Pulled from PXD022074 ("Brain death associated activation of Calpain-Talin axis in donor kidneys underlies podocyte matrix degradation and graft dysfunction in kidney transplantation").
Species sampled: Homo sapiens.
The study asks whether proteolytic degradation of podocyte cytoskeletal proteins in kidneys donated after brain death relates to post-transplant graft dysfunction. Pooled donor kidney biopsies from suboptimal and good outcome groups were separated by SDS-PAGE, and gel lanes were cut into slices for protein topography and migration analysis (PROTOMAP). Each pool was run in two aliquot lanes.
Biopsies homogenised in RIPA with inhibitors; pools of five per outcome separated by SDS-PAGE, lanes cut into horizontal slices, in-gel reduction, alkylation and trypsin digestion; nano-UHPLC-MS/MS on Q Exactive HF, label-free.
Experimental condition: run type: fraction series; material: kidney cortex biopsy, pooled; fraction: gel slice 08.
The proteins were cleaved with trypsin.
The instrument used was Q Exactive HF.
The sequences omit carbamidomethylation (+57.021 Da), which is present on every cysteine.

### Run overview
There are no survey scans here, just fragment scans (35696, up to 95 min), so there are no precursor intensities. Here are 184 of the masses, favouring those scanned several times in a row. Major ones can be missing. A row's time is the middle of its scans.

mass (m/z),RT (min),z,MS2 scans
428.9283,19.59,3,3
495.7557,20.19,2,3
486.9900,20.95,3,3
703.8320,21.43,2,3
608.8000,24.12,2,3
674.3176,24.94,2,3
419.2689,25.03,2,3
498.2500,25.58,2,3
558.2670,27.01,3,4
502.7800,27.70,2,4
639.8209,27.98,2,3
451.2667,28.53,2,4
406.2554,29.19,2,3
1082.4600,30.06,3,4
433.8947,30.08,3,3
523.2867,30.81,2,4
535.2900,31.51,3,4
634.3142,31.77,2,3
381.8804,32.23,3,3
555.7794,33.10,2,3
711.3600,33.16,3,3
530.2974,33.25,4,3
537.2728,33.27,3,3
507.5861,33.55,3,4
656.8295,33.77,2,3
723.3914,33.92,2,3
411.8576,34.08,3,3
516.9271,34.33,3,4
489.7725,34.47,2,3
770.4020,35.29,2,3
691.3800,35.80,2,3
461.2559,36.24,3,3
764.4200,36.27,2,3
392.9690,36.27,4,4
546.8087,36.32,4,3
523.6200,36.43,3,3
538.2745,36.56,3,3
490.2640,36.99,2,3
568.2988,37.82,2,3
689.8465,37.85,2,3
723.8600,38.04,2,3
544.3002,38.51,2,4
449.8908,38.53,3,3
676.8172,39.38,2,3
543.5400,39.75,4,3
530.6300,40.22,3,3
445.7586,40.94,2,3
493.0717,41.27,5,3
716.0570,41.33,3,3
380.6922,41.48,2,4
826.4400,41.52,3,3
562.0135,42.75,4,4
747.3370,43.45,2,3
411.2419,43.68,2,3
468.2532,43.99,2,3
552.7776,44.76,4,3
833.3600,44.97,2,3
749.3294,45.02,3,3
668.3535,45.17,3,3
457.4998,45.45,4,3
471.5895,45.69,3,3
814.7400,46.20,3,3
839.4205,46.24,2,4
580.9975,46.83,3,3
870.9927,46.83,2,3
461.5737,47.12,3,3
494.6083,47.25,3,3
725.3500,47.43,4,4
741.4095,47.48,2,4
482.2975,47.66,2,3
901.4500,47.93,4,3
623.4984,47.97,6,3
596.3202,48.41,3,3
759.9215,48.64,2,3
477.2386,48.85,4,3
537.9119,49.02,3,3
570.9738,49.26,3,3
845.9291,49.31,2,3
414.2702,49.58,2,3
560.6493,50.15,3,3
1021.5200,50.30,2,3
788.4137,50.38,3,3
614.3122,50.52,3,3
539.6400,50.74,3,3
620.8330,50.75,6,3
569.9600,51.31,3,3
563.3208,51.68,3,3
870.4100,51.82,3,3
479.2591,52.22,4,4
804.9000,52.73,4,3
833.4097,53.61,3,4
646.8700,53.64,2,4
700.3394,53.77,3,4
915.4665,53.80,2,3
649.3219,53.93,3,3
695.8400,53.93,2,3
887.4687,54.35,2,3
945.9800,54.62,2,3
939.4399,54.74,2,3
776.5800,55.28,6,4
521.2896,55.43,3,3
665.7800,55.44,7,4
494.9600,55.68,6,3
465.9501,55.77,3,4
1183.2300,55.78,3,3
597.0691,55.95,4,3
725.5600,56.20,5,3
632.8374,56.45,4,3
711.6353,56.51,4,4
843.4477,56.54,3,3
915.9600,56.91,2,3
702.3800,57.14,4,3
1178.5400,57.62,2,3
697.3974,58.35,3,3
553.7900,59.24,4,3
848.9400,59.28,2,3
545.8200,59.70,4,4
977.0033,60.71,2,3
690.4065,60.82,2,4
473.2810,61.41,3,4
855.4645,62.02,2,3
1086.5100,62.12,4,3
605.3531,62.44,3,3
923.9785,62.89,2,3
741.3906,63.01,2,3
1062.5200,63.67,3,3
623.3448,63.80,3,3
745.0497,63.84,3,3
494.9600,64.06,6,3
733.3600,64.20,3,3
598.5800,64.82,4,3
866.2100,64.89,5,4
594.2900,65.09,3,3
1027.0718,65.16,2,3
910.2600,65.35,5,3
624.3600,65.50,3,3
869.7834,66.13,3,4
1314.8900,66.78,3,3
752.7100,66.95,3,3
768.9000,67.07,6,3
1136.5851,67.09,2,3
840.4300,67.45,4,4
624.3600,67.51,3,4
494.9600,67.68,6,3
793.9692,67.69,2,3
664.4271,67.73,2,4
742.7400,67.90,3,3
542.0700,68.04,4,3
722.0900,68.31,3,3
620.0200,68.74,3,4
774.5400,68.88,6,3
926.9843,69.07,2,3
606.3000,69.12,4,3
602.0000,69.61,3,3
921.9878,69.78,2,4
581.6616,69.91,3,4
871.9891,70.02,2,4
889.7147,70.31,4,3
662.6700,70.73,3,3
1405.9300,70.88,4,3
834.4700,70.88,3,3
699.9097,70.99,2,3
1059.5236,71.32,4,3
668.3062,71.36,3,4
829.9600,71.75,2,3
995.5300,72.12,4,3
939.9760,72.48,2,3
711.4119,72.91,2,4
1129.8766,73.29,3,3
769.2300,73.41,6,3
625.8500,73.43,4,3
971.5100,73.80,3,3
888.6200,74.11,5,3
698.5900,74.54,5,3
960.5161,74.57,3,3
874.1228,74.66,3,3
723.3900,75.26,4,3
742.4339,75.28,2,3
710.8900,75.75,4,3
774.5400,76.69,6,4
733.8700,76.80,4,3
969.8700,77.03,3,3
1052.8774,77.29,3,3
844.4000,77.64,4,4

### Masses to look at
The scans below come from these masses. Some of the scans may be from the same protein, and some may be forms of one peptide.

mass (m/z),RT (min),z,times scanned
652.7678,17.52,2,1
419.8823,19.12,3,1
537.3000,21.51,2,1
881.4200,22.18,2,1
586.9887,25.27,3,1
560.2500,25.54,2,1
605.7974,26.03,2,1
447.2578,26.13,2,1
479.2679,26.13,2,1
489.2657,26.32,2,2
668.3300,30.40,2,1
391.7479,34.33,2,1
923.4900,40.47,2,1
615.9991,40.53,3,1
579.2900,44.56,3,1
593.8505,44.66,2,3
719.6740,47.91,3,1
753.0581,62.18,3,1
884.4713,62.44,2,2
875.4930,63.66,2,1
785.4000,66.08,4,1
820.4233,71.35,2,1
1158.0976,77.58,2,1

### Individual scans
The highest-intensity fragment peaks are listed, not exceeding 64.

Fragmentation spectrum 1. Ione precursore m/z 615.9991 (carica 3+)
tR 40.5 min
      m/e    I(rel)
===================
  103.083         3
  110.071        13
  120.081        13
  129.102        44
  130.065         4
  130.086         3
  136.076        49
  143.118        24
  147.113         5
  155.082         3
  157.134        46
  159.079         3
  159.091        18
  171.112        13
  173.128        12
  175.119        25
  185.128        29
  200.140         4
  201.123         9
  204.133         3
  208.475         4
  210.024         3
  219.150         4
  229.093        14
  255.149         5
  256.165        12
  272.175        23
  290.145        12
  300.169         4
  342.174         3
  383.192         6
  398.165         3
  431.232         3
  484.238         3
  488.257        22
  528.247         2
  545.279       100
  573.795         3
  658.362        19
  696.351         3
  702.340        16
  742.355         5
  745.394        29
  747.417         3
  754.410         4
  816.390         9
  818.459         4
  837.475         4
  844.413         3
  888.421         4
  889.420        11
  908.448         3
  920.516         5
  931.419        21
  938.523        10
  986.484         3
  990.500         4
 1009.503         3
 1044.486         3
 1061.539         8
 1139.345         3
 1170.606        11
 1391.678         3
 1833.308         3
Call: ALAAKPGLDTYSLGGGGAAR (0.99)
From: Alpha-N-acetylglucosaminidase (NAGLU, P54802)
Assigned peaks: 175.119 is y1, 431.232 is y5, 488.257 is y6, 545.279 is y7, 658.362 is y8, 745.394 is y9, 908.448 is y10, 1009.503 is y11, 1391.678 is y15, 696.351 is y15 2+, 185.128 is b2, 256.165 is b3, 837.475 is b9, 938.523 is b10, 300.169 is y3-NH3, 528.247 is y7-NH3, 219.150 is b5-H2O 2+, 920.516 is b10-H2O, 1170.606 is b12-H2O, 157.134 is a2, 143.118 is int GL-CO, 155.082 is int PG, 171.112 is int GL, 173.128 is int SL-CO, 200.140 is int AK, 201.123 is int SL, 229.093 is int GGGG, 383.192 is int PGLD, 484.238 is int PGLDT, 136.076 is Y immonium

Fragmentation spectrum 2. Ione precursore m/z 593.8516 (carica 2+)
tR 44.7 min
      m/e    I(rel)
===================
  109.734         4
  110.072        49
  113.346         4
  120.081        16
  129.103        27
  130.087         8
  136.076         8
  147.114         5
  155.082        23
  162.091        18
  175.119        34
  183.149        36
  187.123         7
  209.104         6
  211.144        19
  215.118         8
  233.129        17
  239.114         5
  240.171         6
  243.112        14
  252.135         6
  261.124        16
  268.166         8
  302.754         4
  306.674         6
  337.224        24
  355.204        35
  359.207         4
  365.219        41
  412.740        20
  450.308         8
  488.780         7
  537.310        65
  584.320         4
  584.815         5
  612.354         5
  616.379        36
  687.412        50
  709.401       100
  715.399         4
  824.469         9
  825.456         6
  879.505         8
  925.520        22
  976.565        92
Call: IPPGIPPGVPSR (0.99)
From: Dynamin-2 (DNM2, P50570)
Assigned peaks: 175.119 is y1, 359.207 is y3, 612.354 is y6, 306.674 is y6 2+, 709.401 is y7, 355.204 is y7 2+, 879.505 is y9, 976.565 is y10, 488.780 is y10 2+, 537.310 is y11 2+, 211.144 is b2, 365.219 is b4, 183.149 is a2, 337.224 is a4, 155.082 is int PG, 252.135 is int PPG, 268.166 is int PGI

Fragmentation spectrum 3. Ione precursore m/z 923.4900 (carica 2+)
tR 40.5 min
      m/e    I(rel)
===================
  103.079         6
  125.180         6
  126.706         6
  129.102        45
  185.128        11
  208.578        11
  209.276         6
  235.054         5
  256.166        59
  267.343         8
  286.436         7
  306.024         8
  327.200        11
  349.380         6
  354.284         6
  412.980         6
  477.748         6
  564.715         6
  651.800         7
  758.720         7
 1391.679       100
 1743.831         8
The same neutral mass as scan 1, at another charge and at about the same time. Shared peaks include that scan's b2, b3 and y15.
Call: ALAAKPGLDTYSLGGGGAAR (0.60)
From: Alpha-N-acetylglucosaminidase (NAGLU, P54802), if the peptide is right
Assigned peaks: 1391.679 is y15, 185.128 is b2, 256.166 is b3, 327.200 is b4

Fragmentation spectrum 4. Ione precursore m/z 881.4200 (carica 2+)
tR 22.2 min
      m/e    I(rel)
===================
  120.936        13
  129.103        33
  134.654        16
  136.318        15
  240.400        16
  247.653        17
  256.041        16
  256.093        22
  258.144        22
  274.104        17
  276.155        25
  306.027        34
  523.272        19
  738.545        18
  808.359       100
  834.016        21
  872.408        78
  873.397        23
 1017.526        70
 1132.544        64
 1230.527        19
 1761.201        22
Call: GSEENLDEAREQKEK (0.90)
From: Alpha-adducin (ADD1, P35611)
Assigned peaks: 276.155 is y2, 1017.526 is y8, 1132.544 is y9, 274.104 is b3, 1230.527 is b11, 808.359 is b14 2+, 129.103 is y1-H2O, 258.144 is y2-H2O, 256.093 is b3-H2O, 872.408 is prec-H2O 2+

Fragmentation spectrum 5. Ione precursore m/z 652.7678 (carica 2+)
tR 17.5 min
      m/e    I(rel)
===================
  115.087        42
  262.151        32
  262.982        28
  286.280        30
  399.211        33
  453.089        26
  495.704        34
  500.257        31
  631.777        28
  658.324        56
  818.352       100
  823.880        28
Call: AAGDGDCGTTHSR (0.99)
From: Triokinase/FMN cyclase (TKFC, Q3LXA3)
Assigned peaks: 262.151 is y2, 399.211 is y3, 500.257 is y4, 658.324 is y6, 818.352 is y7, 495.704 is y9 2+, 115.087 is a2

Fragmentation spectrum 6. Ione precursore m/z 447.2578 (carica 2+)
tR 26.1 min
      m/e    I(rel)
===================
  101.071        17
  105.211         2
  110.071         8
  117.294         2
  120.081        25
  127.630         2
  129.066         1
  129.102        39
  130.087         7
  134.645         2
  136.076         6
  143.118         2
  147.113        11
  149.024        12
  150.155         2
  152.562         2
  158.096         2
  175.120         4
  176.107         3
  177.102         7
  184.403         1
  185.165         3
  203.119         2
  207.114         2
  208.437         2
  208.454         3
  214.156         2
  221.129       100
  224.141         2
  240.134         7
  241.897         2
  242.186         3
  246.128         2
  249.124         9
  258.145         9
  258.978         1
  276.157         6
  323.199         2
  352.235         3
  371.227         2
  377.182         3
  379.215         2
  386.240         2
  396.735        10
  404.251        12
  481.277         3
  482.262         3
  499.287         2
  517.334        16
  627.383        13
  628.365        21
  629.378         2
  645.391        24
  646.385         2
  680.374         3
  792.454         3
Call: TFQLKEK (0.99)
From: Mannosyl-oligosaccharide glucosidase (MOGS, Q13724)
Assigned peaks: 147.113 is y1, 276.157 is y2, 404.251 is y3, 517.334 is y4, 645.391 is y5, 323.199 is y5 2+, 792.454 is y6, 396.735 is y6 2+, 249.124 is b2, 377.182 is b3, 129.102 is y1-H2O, 130.087 is y1-NH3, 258.145 is y2-H2O, 386.240 is y3-H2O, 627.383 is y5-H2O, 628.365 is y5-NH3, 221.129 is a2, 242.186 is int LK, 371.227 is int LKE, 499.287 is int QLKE, 101.071 is Q immonium, 120.081 is F immonium

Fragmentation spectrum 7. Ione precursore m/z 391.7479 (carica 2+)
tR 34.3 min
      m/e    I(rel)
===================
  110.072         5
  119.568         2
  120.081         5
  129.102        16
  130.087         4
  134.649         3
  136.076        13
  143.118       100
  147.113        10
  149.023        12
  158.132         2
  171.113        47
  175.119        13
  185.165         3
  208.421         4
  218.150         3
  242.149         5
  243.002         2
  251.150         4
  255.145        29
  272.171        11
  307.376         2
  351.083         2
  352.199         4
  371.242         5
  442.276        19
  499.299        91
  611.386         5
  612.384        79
Call: AVLGAVPR (0.99)
From: Alpha-N-acetylglucosaminidase (NAGLU, P54802)
Assigned peaks: 175.119 is y1, 272.171 is y2, 371.242 is y3, 442.276 is y4, 499.299 is y5, 612.384 is y6, 171.113 is b2, 255.145 is y2-NH3, 143.118 is a2, 242.149 is int LGA

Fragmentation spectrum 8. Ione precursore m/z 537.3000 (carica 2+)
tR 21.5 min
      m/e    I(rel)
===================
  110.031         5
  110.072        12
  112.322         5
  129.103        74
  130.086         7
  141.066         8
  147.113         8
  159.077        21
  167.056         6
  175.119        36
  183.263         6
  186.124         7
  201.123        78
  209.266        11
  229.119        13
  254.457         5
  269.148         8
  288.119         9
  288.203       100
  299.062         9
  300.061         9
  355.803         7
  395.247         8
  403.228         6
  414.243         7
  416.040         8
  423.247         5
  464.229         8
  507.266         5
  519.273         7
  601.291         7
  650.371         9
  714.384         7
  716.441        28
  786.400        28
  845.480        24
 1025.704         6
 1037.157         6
Call: DIEGKKDIR (0.98)
From: Dynamin-2 (DNM2, P50570)
Assigned peaks: 175.119 is y1, 288.203 is y2, 403.228 is y3, 716.441 is y6, 845.480 is y7, 423.247 is y7 2+, 229.119 is b2, 786.400 is b7, 414.243 is y7-H2O 2+, 201.123 is a2, 186.124 is int GK

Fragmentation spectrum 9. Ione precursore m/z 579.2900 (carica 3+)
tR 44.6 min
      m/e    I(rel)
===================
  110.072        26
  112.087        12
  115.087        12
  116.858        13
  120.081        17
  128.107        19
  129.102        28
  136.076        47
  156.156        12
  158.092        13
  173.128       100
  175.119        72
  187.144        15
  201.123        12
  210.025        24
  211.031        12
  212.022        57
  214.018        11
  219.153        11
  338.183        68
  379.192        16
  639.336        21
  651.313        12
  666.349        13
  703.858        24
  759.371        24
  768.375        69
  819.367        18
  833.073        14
Call: SLEELRLEDYQANR (0.80)
From: Nuclear pore complex protein Nup98-Nup96 (NUP98, P52948), if the peptide is right
Assigned peaks: 175.119 is y1, 651.313 is y5, 639.336 is y10 2+, 703.858 is y11 2+, 768.375 is y12 2+, 201.123 is b2, 158.092 is y1-NH3, 759.371 is y12-H2O 2+, 173.128 is a2, 112.087 is R-NH3 immonium, 136.076 is Y immonium

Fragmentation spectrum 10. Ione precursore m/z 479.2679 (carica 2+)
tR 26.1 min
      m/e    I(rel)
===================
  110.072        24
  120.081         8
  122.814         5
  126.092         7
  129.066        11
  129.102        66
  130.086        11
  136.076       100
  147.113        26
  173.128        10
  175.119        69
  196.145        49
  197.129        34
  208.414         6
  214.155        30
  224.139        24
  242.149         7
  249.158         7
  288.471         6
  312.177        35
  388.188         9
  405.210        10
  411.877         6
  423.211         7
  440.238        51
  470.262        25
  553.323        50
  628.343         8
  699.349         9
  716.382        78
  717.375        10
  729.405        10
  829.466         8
Call: QLYLQHR (0.99)
From: Alpha-N-acetylglucosaminidase (NAGLU, P54802)
Assigned peaks: 175.119 is y1, 312.177 is y2, 440.238 is y3, 553.323 is y4, 716.382 is y5, 829.466 is y6, 242.149 is b2, 405.210 is b3, 423.211 is y3-NH3, 699.349 is y5-NH3, 224.139 is b2-H2O, 388.188 is b3-NH3, 628.343 is b5-H2O, 214.155 is a2, 470.262 is prec-H2O 2+, 110.072 is H immonium, 136.076 is Y immonium

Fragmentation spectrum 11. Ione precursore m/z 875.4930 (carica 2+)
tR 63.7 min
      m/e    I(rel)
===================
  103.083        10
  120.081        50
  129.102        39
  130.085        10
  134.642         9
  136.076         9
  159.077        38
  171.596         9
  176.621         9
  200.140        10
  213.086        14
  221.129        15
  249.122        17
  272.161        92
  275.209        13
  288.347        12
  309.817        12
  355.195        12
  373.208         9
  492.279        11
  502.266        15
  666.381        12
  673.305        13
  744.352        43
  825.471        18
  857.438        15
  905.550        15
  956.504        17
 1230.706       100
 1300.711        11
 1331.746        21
Call: TGLFTPDLAFEAIVKK (0.90)
From: Dynamin-2 (DNM2, P50570)
Assigned peaks: 275.209 is y2, 905.550 is y8, 1230.706 is y11, 1331.746 is y12, 666.381 is y12 2+, 159.077 is b2, 272.161 is b3, 129.102 is y1-H2O, 130.085 is y1-NH3, 502.266 is b5-H2O, 213.086 is int PD, 221.129 is int FT-CO, 249.122 is int FT, 120.081 is F immonium

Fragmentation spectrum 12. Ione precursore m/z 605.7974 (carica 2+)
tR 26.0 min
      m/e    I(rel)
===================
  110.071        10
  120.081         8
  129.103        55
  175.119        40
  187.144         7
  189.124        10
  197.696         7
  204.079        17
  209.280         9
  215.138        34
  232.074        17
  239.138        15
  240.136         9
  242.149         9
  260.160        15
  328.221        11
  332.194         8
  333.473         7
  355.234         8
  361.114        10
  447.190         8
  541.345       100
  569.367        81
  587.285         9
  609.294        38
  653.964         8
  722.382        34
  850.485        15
Call: CAEKLSSYPR (0.99)
From: a variant or close relative of Dynamin-2 (DNM2, P50570)
Assigned peaks: 175.119 is y1, 609.294 is y5, 722.382 is y6, 850.485 is y7, 232.074 is b2, 361.114 is b3, 204.079 is a2

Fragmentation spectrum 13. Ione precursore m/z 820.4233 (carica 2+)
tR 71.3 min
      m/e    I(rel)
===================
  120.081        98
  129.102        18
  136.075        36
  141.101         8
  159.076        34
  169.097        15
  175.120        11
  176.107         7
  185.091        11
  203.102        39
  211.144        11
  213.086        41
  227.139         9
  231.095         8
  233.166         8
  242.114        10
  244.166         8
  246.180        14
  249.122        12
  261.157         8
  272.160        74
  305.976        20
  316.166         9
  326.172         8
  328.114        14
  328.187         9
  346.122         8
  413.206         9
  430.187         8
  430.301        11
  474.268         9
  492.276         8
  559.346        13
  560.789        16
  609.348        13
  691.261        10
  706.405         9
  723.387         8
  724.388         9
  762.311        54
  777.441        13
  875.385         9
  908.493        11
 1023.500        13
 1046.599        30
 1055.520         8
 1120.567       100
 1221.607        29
Call: TGLFTPDMAFEAIVK (0.99)
From: a variant or close relative of Dynamin-2 (DNM2, P50570)
Assigned peaks: 246.180 is y2, 430.301 is y4, 559.346 is y5, 706.405 is y6, 777.441 is y7, 908.493 is y8, 1023.500 is y9, 1120.567 is y10, 560.789 is y10 2+, 1221.607 is y11, 159.076 is b2, 272.160 is b3, 129.102 is y1-H2O, 244.166 is a3, 185.091 is int PD-CO, 213.086 is int PD, 233.166 is int LF-CO, 249.122 is int FT, 261.157 is int LF, 120.081 is F immonium

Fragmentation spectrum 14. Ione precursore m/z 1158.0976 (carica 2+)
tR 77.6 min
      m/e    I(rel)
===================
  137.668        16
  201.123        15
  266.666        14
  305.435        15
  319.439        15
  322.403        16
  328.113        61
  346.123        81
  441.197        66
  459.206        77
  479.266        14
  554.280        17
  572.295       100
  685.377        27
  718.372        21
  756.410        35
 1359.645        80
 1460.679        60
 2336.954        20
Call: (ac)-ESSLILAVTPANMDLANSDALK (0.40)
From: Dynamin-2 (DNM2, P50570), if the peptide is right
Assigned peaks: 718.372 is y7, 1359.645 is y13, 1460.679 is y14, 346.123 is b3, 459.206 is b4, 572.295 is b5, 685.377 is b6, 756.410 is b7, 328.113 is b3-H2O, 441.197 is b4-H2O, 554.280 is b5-H2O, 201.123 is int SL

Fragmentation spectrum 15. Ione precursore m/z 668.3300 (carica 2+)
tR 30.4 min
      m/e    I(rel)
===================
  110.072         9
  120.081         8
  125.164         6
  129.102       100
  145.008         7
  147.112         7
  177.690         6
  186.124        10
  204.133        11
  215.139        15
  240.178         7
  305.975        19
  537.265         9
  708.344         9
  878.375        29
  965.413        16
Call: ELKSPDEGFEGK (0.90)
From: Glutamate carboxypeptidase 2 (FOLH1, Q04609) (or a close relative)
Assigned peaks: 147.112 is y1, 204.133 is y2, 537.265 is y5, 878.375 is y8, 965.413 is y9, 129.102 is y1-H2O, 186.124 is y2-H2O, 215.139 is a2, 120.081 is F immonium

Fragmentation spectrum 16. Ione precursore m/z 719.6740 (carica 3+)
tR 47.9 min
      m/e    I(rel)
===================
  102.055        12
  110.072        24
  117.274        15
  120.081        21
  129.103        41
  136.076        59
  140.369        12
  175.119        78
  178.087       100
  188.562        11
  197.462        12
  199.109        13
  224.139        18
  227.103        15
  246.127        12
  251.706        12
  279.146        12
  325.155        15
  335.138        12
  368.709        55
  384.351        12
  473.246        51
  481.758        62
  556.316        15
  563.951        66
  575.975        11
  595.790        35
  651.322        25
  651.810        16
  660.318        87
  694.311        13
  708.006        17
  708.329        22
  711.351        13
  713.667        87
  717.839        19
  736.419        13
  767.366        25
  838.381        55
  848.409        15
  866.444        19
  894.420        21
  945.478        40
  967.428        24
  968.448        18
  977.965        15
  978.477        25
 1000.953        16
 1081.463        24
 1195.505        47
Call: (ac)-YFDRVDENNPEYLRER (0.45)
From: Alpha-adducin (ADD1, P35611), if the peptide is right
Assigned peaks: 175.119 is y1, 736.419 is y5, 368.709 is y5 2+, 481.758 is y7 2+, 595.790 is y9 2+, 660.318 is y10 2+, 717.839 is y11 2+, 767.366 is y12 2+, 563.951 is y13 3+, 838.381 is b6, 967.428 is b7, 1081.463 is b8, 1195.505 is b9, 556.316 is y4-NH3, 945.478 is y7-NH3, 473.246 is y7-NH3 2+, 651.322 is y10-H2O 2+, 651.810 is y10-NH3 2+, 894.420 is y14-NH3 2+, 335.138 is b2-H2O, 178.087 is a1, 325.155 is a2, 713.667 is prec-H2O 3+, 199.109 is int PE-CO, 227.103 is int PE, 102.055 is E immonium, 120.081 is F immonium, 136.076 is Y immonium

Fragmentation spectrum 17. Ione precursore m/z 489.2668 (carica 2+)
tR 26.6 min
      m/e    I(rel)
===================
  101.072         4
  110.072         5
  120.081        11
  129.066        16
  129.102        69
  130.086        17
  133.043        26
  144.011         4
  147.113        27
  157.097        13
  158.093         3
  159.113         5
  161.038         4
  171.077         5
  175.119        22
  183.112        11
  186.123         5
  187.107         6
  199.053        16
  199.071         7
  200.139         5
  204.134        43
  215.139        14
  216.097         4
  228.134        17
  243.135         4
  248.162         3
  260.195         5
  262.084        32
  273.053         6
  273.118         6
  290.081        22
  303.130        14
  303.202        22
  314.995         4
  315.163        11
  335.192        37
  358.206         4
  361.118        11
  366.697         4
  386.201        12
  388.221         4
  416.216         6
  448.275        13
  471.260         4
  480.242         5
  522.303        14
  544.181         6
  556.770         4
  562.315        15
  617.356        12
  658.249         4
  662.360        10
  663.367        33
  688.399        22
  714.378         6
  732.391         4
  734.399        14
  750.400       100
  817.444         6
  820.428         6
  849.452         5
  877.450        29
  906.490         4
Call: AGVSTNISTK (0.99)
From: Nuclear pore complex protein Nup98-Nup96 (NUP98, P52948)
Assigned peaks: 147.113 is y1, 248.162 is y2, 335.192 is y3, 448.275 is y4, 562.315 is y5, 663.367 is y6, 750.400 is y7, 849.452 is y8, 906.490 is y9, 129.066 is b2, 228.134 is b3, 315.163 is b4, 416.216 is b5, 129.102 is y1-H2O, 130.086 is y1-NH3, 732.391 is y7-H2O, 366.697 is y7-H2O 2+, 101.072 is a2, 200.139 is a3, 388.221 is a5, 303.130 is int STN
Likely co-fragmented peptide: CEASNIVGK (2+), giving 204.134 is y2, 290.081 is b2, 303.202 is y3, 361.118 is b3, 688.399 is y7, 817.444 is y8

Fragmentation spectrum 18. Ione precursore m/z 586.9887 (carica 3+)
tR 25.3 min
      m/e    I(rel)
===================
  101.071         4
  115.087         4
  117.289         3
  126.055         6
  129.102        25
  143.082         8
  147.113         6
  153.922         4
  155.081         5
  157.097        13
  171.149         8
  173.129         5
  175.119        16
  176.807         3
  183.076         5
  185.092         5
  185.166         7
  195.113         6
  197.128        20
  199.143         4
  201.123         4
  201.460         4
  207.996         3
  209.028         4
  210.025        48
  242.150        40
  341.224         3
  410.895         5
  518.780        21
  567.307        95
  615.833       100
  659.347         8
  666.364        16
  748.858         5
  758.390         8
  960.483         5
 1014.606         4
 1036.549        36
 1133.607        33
Call: AAVVTSPPPTTAPHKER (0.99)
From: Alpha-adducin (ADD1, P35611)
Assigned peaks: 175.119 is y1, 666.364 is y5, 1036.549 is y9, 518.780 is y9 2+, 1133.607 is y10, 567.307 is y10 2+, 615.833 is y11 2+, 659.347 is y12 2+, 143.082 is b2, 242.150 is b3, 115.087 is a2, 157.097 is int SP-CO, 171.149 is int VV-CO, 173.129 is int VT-CO, 185.092 is int SP, 195.113 is int PP, 199.143 is int VV, 201.123 is int VT

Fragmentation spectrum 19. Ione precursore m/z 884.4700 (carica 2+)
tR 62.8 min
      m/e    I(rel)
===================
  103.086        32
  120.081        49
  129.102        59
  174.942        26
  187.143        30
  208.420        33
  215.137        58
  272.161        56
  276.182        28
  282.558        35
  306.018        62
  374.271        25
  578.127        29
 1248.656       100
Compared with scan 13, this peptide measures about 128.09 Da heavier. Recurring here: that scan's b3. Shifted by that mass: that scan's y2 to 374.271 (y3 here), y10 to 1248.656 (y11 here).
Call: TGLFTPDMAFEAIVKK (0.60)
From: a variant or close relative of Dynamin-2 (DNM2, P50570), if the peptide is right
Assigned peaks: 374.271 is y3, 1248.656 is y11, 272.161 is b3, 129.102 is y1-H2O, 120.081 is F immonium

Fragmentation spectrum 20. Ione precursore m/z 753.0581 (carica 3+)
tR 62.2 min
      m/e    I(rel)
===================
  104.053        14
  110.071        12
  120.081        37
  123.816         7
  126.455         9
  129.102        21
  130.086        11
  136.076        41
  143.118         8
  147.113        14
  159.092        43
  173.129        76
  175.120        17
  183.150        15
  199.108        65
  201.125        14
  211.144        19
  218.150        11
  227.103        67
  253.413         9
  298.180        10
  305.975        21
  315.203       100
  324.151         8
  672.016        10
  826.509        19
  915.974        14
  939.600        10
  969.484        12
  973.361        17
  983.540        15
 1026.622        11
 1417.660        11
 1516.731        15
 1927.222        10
Call: SLPEPLMTYELHGDFIVPAK (0.90)
From: Rho GTPase-activating protein 10 (ARHGAP10, A1A4S6)
Assigned peaks: 147.113 is y1, 218.150 is y2, 315.203 is y3, 983.540 is y9, 915.974 is y16 2+, 201.125 is b2, 298.180 is b3, 129.102 is y1-H2O, 130.086 is y1-NH3, 173.129 is a2, 183.150 is int LP-CO, 199.108 is int PE-CO, 211.144 is int LP, 227.103 is int PE, 104.053 is M immonium, 110.071 is H immonium, 120.081 is F immonium, 136.076 is Y immonium

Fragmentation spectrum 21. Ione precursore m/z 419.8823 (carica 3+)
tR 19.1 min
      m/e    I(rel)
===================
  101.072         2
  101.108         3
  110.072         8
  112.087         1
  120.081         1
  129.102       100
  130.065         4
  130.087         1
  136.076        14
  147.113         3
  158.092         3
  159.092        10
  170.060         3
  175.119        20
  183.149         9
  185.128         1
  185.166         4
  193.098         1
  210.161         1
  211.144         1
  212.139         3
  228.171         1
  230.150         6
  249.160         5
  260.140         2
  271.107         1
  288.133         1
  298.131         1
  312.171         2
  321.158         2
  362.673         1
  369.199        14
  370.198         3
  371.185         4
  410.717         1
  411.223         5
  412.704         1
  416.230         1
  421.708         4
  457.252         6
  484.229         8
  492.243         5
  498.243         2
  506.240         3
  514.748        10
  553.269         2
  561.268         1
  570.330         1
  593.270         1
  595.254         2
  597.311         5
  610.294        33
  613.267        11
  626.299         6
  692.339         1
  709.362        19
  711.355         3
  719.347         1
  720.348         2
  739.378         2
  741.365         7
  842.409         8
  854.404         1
Call: TKWTKEDGHR (0.99)
From: Alpha-adducin (ADD1, P35611)
Assigned peaks: 175.119 is y1, 369.199 is y3, 484.229 is y4, 613.267 is y5, 741.365 is y6, 371.185 is y6 2+, 842.409 is y7, 421.708 is y7 2+, 514.748 is y8 2+, 230.150 is b2, 416.230 is b3, 158.092 is y1-NH3, 595.254 is y5-H2O, 298.131 is y5-H2O 2+, 362.673 is y6-NH3 2+, 412.704 is y7-H2O 2+, 506.240 is y8-NH3 2+, 212.139 is b2-H2O, 101.108 is K immonium, 110.072 is H immonium, 112.087 is R-NH3 immonium, 159.092 is W immonium

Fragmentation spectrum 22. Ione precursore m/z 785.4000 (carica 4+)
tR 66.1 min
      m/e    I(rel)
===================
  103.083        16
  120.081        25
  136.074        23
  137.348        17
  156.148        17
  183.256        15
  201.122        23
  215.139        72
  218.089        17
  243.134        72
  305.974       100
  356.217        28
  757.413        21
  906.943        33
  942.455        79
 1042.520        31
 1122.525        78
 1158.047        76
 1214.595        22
Call: ELLLGPSIACTVAELTSQNNRDHCALVR at M+1 (0.90)
From: Conserved oligomeric Golgi complex subunit 3 (COG3, Q96JB2)
Assigned peaks: 906.943 is y15 2+, 942.455 is y16 2+, 1042.520 is y18 2+, 1122.525 is y19 2+, 1158.047 is y20 2+, 1214.595 is y21 2+, 243.134 is b2, 356.217 is b3, 215.139 is a2, 201.122 is int SI

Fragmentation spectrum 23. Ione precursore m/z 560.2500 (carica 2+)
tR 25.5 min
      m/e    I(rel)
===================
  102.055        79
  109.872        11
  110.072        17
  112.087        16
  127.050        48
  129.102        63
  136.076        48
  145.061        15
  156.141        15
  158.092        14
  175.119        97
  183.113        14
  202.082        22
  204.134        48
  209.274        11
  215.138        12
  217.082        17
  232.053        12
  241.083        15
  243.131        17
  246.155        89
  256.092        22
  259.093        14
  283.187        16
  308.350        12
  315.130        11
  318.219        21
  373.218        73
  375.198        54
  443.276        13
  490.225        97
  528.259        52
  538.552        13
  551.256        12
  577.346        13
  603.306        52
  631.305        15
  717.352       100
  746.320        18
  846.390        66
Call: GSEENLDEAR (0.99)
From: Alpha-adducin (ADD1, P35611)
Assigned peaks: 175.119 is y1, 246.155 is y2, 375.198 is y3, 490.225 is y4, 603.306 is y5, 717.352 is y6, 846.390 is y7, 145.061 is b2, 158.092 is y1-NH3, 127.050 is b2-H2O, 256.092 is b3-H2O, 217.082 is int SE, 241.083 is int EE-H2O, 259.093 is int EE, 102.055 is E immonium, 112.087 is R-NH3 immonium

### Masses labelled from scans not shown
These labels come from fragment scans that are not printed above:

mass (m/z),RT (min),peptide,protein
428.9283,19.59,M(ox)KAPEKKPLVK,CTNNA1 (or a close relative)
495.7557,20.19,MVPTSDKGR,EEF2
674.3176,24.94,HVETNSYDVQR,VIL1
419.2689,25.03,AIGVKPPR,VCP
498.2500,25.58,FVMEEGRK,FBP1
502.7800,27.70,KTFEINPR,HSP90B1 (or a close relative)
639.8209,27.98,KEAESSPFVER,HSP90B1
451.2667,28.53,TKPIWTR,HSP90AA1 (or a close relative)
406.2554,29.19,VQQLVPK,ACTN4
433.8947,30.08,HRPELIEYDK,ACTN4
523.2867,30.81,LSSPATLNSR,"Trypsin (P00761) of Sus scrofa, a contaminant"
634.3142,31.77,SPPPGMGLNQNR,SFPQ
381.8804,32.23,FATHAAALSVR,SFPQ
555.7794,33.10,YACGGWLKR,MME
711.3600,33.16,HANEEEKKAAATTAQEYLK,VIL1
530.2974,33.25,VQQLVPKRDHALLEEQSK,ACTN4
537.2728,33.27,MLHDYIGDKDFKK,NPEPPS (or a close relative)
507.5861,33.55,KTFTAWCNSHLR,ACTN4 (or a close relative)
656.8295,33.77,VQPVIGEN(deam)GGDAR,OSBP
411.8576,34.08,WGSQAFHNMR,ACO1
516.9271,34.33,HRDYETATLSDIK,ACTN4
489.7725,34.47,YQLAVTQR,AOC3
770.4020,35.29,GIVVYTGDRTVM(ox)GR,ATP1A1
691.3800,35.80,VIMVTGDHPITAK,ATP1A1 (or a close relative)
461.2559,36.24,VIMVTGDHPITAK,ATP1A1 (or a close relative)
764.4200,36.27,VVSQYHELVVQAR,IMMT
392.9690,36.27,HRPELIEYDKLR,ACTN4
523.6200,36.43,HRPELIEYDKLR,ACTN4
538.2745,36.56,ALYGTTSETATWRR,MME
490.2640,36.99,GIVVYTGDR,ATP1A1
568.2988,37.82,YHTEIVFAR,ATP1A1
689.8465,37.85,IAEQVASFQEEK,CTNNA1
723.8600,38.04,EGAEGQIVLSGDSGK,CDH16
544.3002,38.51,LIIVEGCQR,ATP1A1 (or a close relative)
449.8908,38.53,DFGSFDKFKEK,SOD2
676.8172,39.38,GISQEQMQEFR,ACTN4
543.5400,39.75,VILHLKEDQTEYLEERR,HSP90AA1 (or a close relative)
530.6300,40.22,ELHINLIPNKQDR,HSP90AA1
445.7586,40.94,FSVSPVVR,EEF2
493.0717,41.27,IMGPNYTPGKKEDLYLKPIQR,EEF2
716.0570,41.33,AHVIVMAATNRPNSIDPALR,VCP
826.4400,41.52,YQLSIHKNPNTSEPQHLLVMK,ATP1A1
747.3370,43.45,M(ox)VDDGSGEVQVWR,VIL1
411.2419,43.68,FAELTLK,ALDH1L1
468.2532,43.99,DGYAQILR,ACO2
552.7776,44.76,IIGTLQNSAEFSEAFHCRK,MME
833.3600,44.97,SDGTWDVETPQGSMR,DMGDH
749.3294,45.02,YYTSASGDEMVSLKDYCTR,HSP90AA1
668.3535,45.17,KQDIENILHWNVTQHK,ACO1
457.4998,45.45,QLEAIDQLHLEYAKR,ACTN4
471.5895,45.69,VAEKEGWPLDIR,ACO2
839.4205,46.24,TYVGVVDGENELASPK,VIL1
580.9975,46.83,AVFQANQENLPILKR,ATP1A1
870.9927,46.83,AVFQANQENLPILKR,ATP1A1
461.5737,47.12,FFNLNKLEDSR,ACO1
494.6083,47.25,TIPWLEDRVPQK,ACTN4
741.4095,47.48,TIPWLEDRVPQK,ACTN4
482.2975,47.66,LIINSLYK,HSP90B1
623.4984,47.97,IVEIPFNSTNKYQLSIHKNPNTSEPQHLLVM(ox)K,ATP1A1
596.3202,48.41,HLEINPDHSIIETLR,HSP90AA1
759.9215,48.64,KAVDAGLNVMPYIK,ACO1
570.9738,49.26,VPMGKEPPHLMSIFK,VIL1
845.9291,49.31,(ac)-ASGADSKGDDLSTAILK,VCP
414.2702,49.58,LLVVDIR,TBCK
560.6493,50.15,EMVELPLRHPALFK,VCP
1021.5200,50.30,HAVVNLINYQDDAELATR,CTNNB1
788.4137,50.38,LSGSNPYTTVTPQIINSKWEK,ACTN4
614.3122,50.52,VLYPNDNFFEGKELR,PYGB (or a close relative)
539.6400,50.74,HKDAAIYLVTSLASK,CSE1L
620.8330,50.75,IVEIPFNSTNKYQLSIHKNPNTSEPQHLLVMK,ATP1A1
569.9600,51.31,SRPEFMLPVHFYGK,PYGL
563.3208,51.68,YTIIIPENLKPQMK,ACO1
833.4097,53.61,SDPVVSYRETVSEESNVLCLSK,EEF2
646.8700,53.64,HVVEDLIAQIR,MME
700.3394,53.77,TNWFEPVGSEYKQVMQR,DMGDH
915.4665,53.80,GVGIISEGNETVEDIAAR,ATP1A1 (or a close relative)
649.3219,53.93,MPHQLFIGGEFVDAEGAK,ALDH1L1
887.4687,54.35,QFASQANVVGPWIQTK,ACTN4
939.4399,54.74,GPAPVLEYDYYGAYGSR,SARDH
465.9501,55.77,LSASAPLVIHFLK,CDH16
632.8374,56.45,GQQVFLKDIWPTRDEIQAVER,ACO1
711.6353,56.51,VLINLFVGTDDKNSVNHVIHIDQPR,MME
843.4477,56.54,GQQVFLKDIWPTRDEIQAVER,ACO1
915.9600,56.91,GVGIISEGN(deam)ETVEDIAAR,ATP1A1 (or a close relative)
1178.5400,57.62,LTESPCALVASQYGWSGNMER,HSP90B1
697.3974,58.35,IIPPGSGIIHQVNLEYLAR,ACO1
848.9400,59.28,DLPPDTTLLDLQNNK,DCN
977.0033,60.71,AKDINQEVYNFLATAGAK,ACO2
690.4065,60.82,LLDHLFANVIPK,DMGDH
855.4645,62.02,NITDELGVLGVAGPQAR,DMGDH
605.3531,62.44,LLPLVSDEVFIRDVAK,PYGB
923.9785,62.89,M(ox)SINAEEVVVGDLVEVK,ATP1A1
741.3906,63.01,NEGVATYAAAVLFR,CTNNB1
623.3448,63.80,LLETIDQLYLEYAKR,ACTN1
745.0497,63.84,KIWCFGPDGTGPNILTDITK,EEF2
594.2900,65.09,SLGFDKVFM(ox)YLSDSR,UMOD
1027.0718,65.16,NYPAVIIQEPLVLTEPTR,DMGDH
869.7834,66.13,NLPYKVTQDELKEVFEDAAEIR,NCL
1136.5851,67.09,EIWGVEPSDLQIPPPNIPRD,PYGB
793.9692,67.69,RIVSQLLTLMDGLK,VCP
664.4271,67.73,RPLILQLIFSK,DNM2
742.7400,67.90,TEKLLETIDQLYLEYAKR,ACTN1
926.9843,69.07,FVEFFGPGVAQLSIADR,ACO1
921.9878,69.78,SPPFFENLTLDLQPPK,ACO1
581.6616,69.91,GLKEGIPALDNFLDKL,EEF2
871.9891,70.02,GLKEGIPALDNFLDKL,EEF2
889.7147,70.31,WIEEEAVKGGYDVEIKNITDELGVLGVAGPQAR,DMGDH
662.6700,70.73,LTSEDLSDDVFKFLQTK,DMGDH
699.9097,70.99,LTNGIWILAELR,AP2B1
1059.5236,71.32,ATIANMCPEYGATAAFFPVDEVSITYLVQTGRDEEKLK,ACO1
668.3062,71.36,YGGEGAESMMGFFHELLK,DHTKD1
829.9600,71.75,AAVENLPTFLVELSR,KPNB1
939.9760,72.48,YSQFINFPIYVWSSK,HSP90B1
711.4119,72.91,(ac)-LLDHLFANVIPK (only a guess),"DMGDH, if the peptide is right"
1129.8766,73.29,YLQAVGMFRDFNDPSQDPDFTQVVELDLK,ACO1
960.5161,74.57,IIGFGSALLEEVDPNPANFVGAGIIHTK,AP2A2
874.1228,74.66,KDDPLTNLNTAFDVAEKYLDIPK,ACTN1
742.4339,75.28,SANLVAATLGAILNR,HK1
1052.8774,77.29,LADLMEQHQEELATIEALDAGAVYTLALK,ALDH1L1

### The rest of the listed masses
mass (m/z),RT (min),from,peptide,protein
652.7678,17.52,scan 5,AAGDGDCGTTHSR,TKFC
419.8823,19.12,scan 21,TKWTKEDGHR,ADD1
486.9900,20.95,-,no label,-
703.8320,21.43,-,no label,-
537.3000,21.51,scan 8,DIEGKKDIR,DNM2
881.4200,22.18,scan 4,GSEENLDEAREQKEK,ADD1
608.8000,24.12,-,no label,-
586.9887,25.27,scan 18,AAVVTSPPPTTAPHKER,ADD1
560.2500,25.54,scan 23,GSEENLDEAR,ADD1
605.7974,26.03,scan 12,CAEKLSSYPR,a variant or close relative of DNM2
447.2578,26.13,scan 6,TFQLKEK,MOGS
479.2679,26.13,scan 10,QLYLQHR,NAGLU
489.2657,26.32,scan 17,AGVSTNISTK,NUP98
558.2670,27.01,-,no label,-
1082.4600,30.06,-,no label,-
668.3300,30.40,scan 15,ELKSPDEGFEGK,FOLH1 (or a close relative)
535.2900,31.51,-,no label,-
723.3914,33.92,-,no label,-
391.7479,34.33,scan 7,AVLGAVPR,NAGLU
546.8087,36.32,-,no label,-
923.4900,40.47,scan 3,ALAAKPGLDTYSLGGGGAAR (uncertain),"NAGLU, if the peptide is right"
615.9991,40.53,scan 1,ALAAKPGLDTYSLGGGGAAR,NAGLU
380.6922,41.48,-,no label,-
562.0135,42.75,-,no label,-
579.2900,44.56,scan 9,SLEELRLEDYQANR (uncertain),"NUP98, if the peptide is right"
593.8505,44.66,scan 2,IPPGIPPGVPSR,DNM2
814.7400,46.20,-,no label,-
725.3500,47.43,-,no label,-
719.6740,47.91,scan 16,(ac)-YFDRVDENNPEYLRER (only a guess),"ADD1, if the peptide is right"
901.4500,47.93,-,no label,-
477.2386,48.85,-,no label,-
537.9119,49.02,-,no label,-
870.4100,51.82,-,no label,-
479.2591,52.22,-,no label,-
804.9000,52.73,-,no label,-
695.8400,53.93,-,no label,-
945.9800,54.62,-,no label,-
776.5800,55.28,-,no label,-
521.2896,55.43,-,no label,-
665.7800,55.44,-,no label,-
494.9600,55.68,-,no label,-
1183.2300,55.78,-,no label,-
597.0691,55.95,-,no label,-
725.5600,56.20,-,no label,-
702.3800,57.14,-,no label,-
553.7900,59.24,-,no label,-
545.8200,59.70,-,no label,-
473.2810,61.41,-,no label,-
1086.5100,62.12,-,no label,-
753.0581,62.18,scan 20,SLPEPLMTYELHGDFIVPAK,ARHGAP10
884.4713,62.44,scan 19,TGLFTPDMAFEAIVKK (uncertain),"a variant or close relative of DNM2, if the peptide is right"
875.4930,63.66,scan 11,TGLFTPDLAFEAIVKK,DNM2
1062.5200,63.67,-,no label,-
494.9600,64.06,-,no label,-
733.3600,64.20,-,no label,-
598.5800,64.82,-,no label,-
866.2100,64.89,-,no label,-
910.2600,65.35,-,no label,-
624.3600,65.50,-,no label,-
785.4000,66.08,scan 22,ELLLGPSIACTVAELTSQNNRDHCALVR at M+1,COG3
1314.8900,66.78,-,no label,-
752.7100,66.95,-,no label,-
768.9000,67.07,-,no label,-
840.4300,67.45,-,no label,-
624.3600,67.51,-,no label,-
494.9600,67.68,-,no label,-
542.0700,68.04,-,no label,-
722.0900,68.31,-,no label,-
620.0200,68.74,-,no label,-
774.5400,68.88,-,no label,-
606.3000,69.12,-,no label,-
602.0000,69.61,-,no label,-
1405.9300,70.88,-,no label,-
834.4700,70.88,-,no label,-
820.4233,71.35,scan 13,TGLFTPDMAFEAIVK,a variant or close relative of DNM2
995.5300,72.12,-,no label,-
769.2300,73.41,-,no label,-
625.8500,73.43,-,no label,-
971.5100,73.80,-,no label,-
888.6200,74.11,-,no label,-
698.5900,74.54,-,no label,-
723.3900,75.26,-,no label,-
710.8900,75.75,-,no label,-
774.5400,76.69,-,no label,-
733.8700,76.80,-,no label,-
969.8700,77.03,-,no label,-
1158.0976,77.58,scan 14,(ac)-ESSLILAVTPANMDLANSDALK (only a guess),"DNM2, if the peptide is right"
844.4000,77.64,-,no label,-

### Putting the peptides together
- Scans 1, 7 and 10: 3 peptides of Alpha-N-acetylglucosaminidase (NAGLU, P54802). These scans cover residues 55-74, 222-228 and 368-375 of its 743 residues. Scan 3 may belong here too.
- Scans 2, 8, 11, 12 and 13: 5 peptides of Dynamin-2 (DNM2, P50570) or of its close relatives. Scans 14 and 19 may belong here too.
- Scans 4, 18, 21 and 23: 4 peptides of Alpha-adducin (ADD1, P35611). These scans cover residues 7-23, 470-479 and 585-599 of its 737 residues. Scan 16 may belong here too.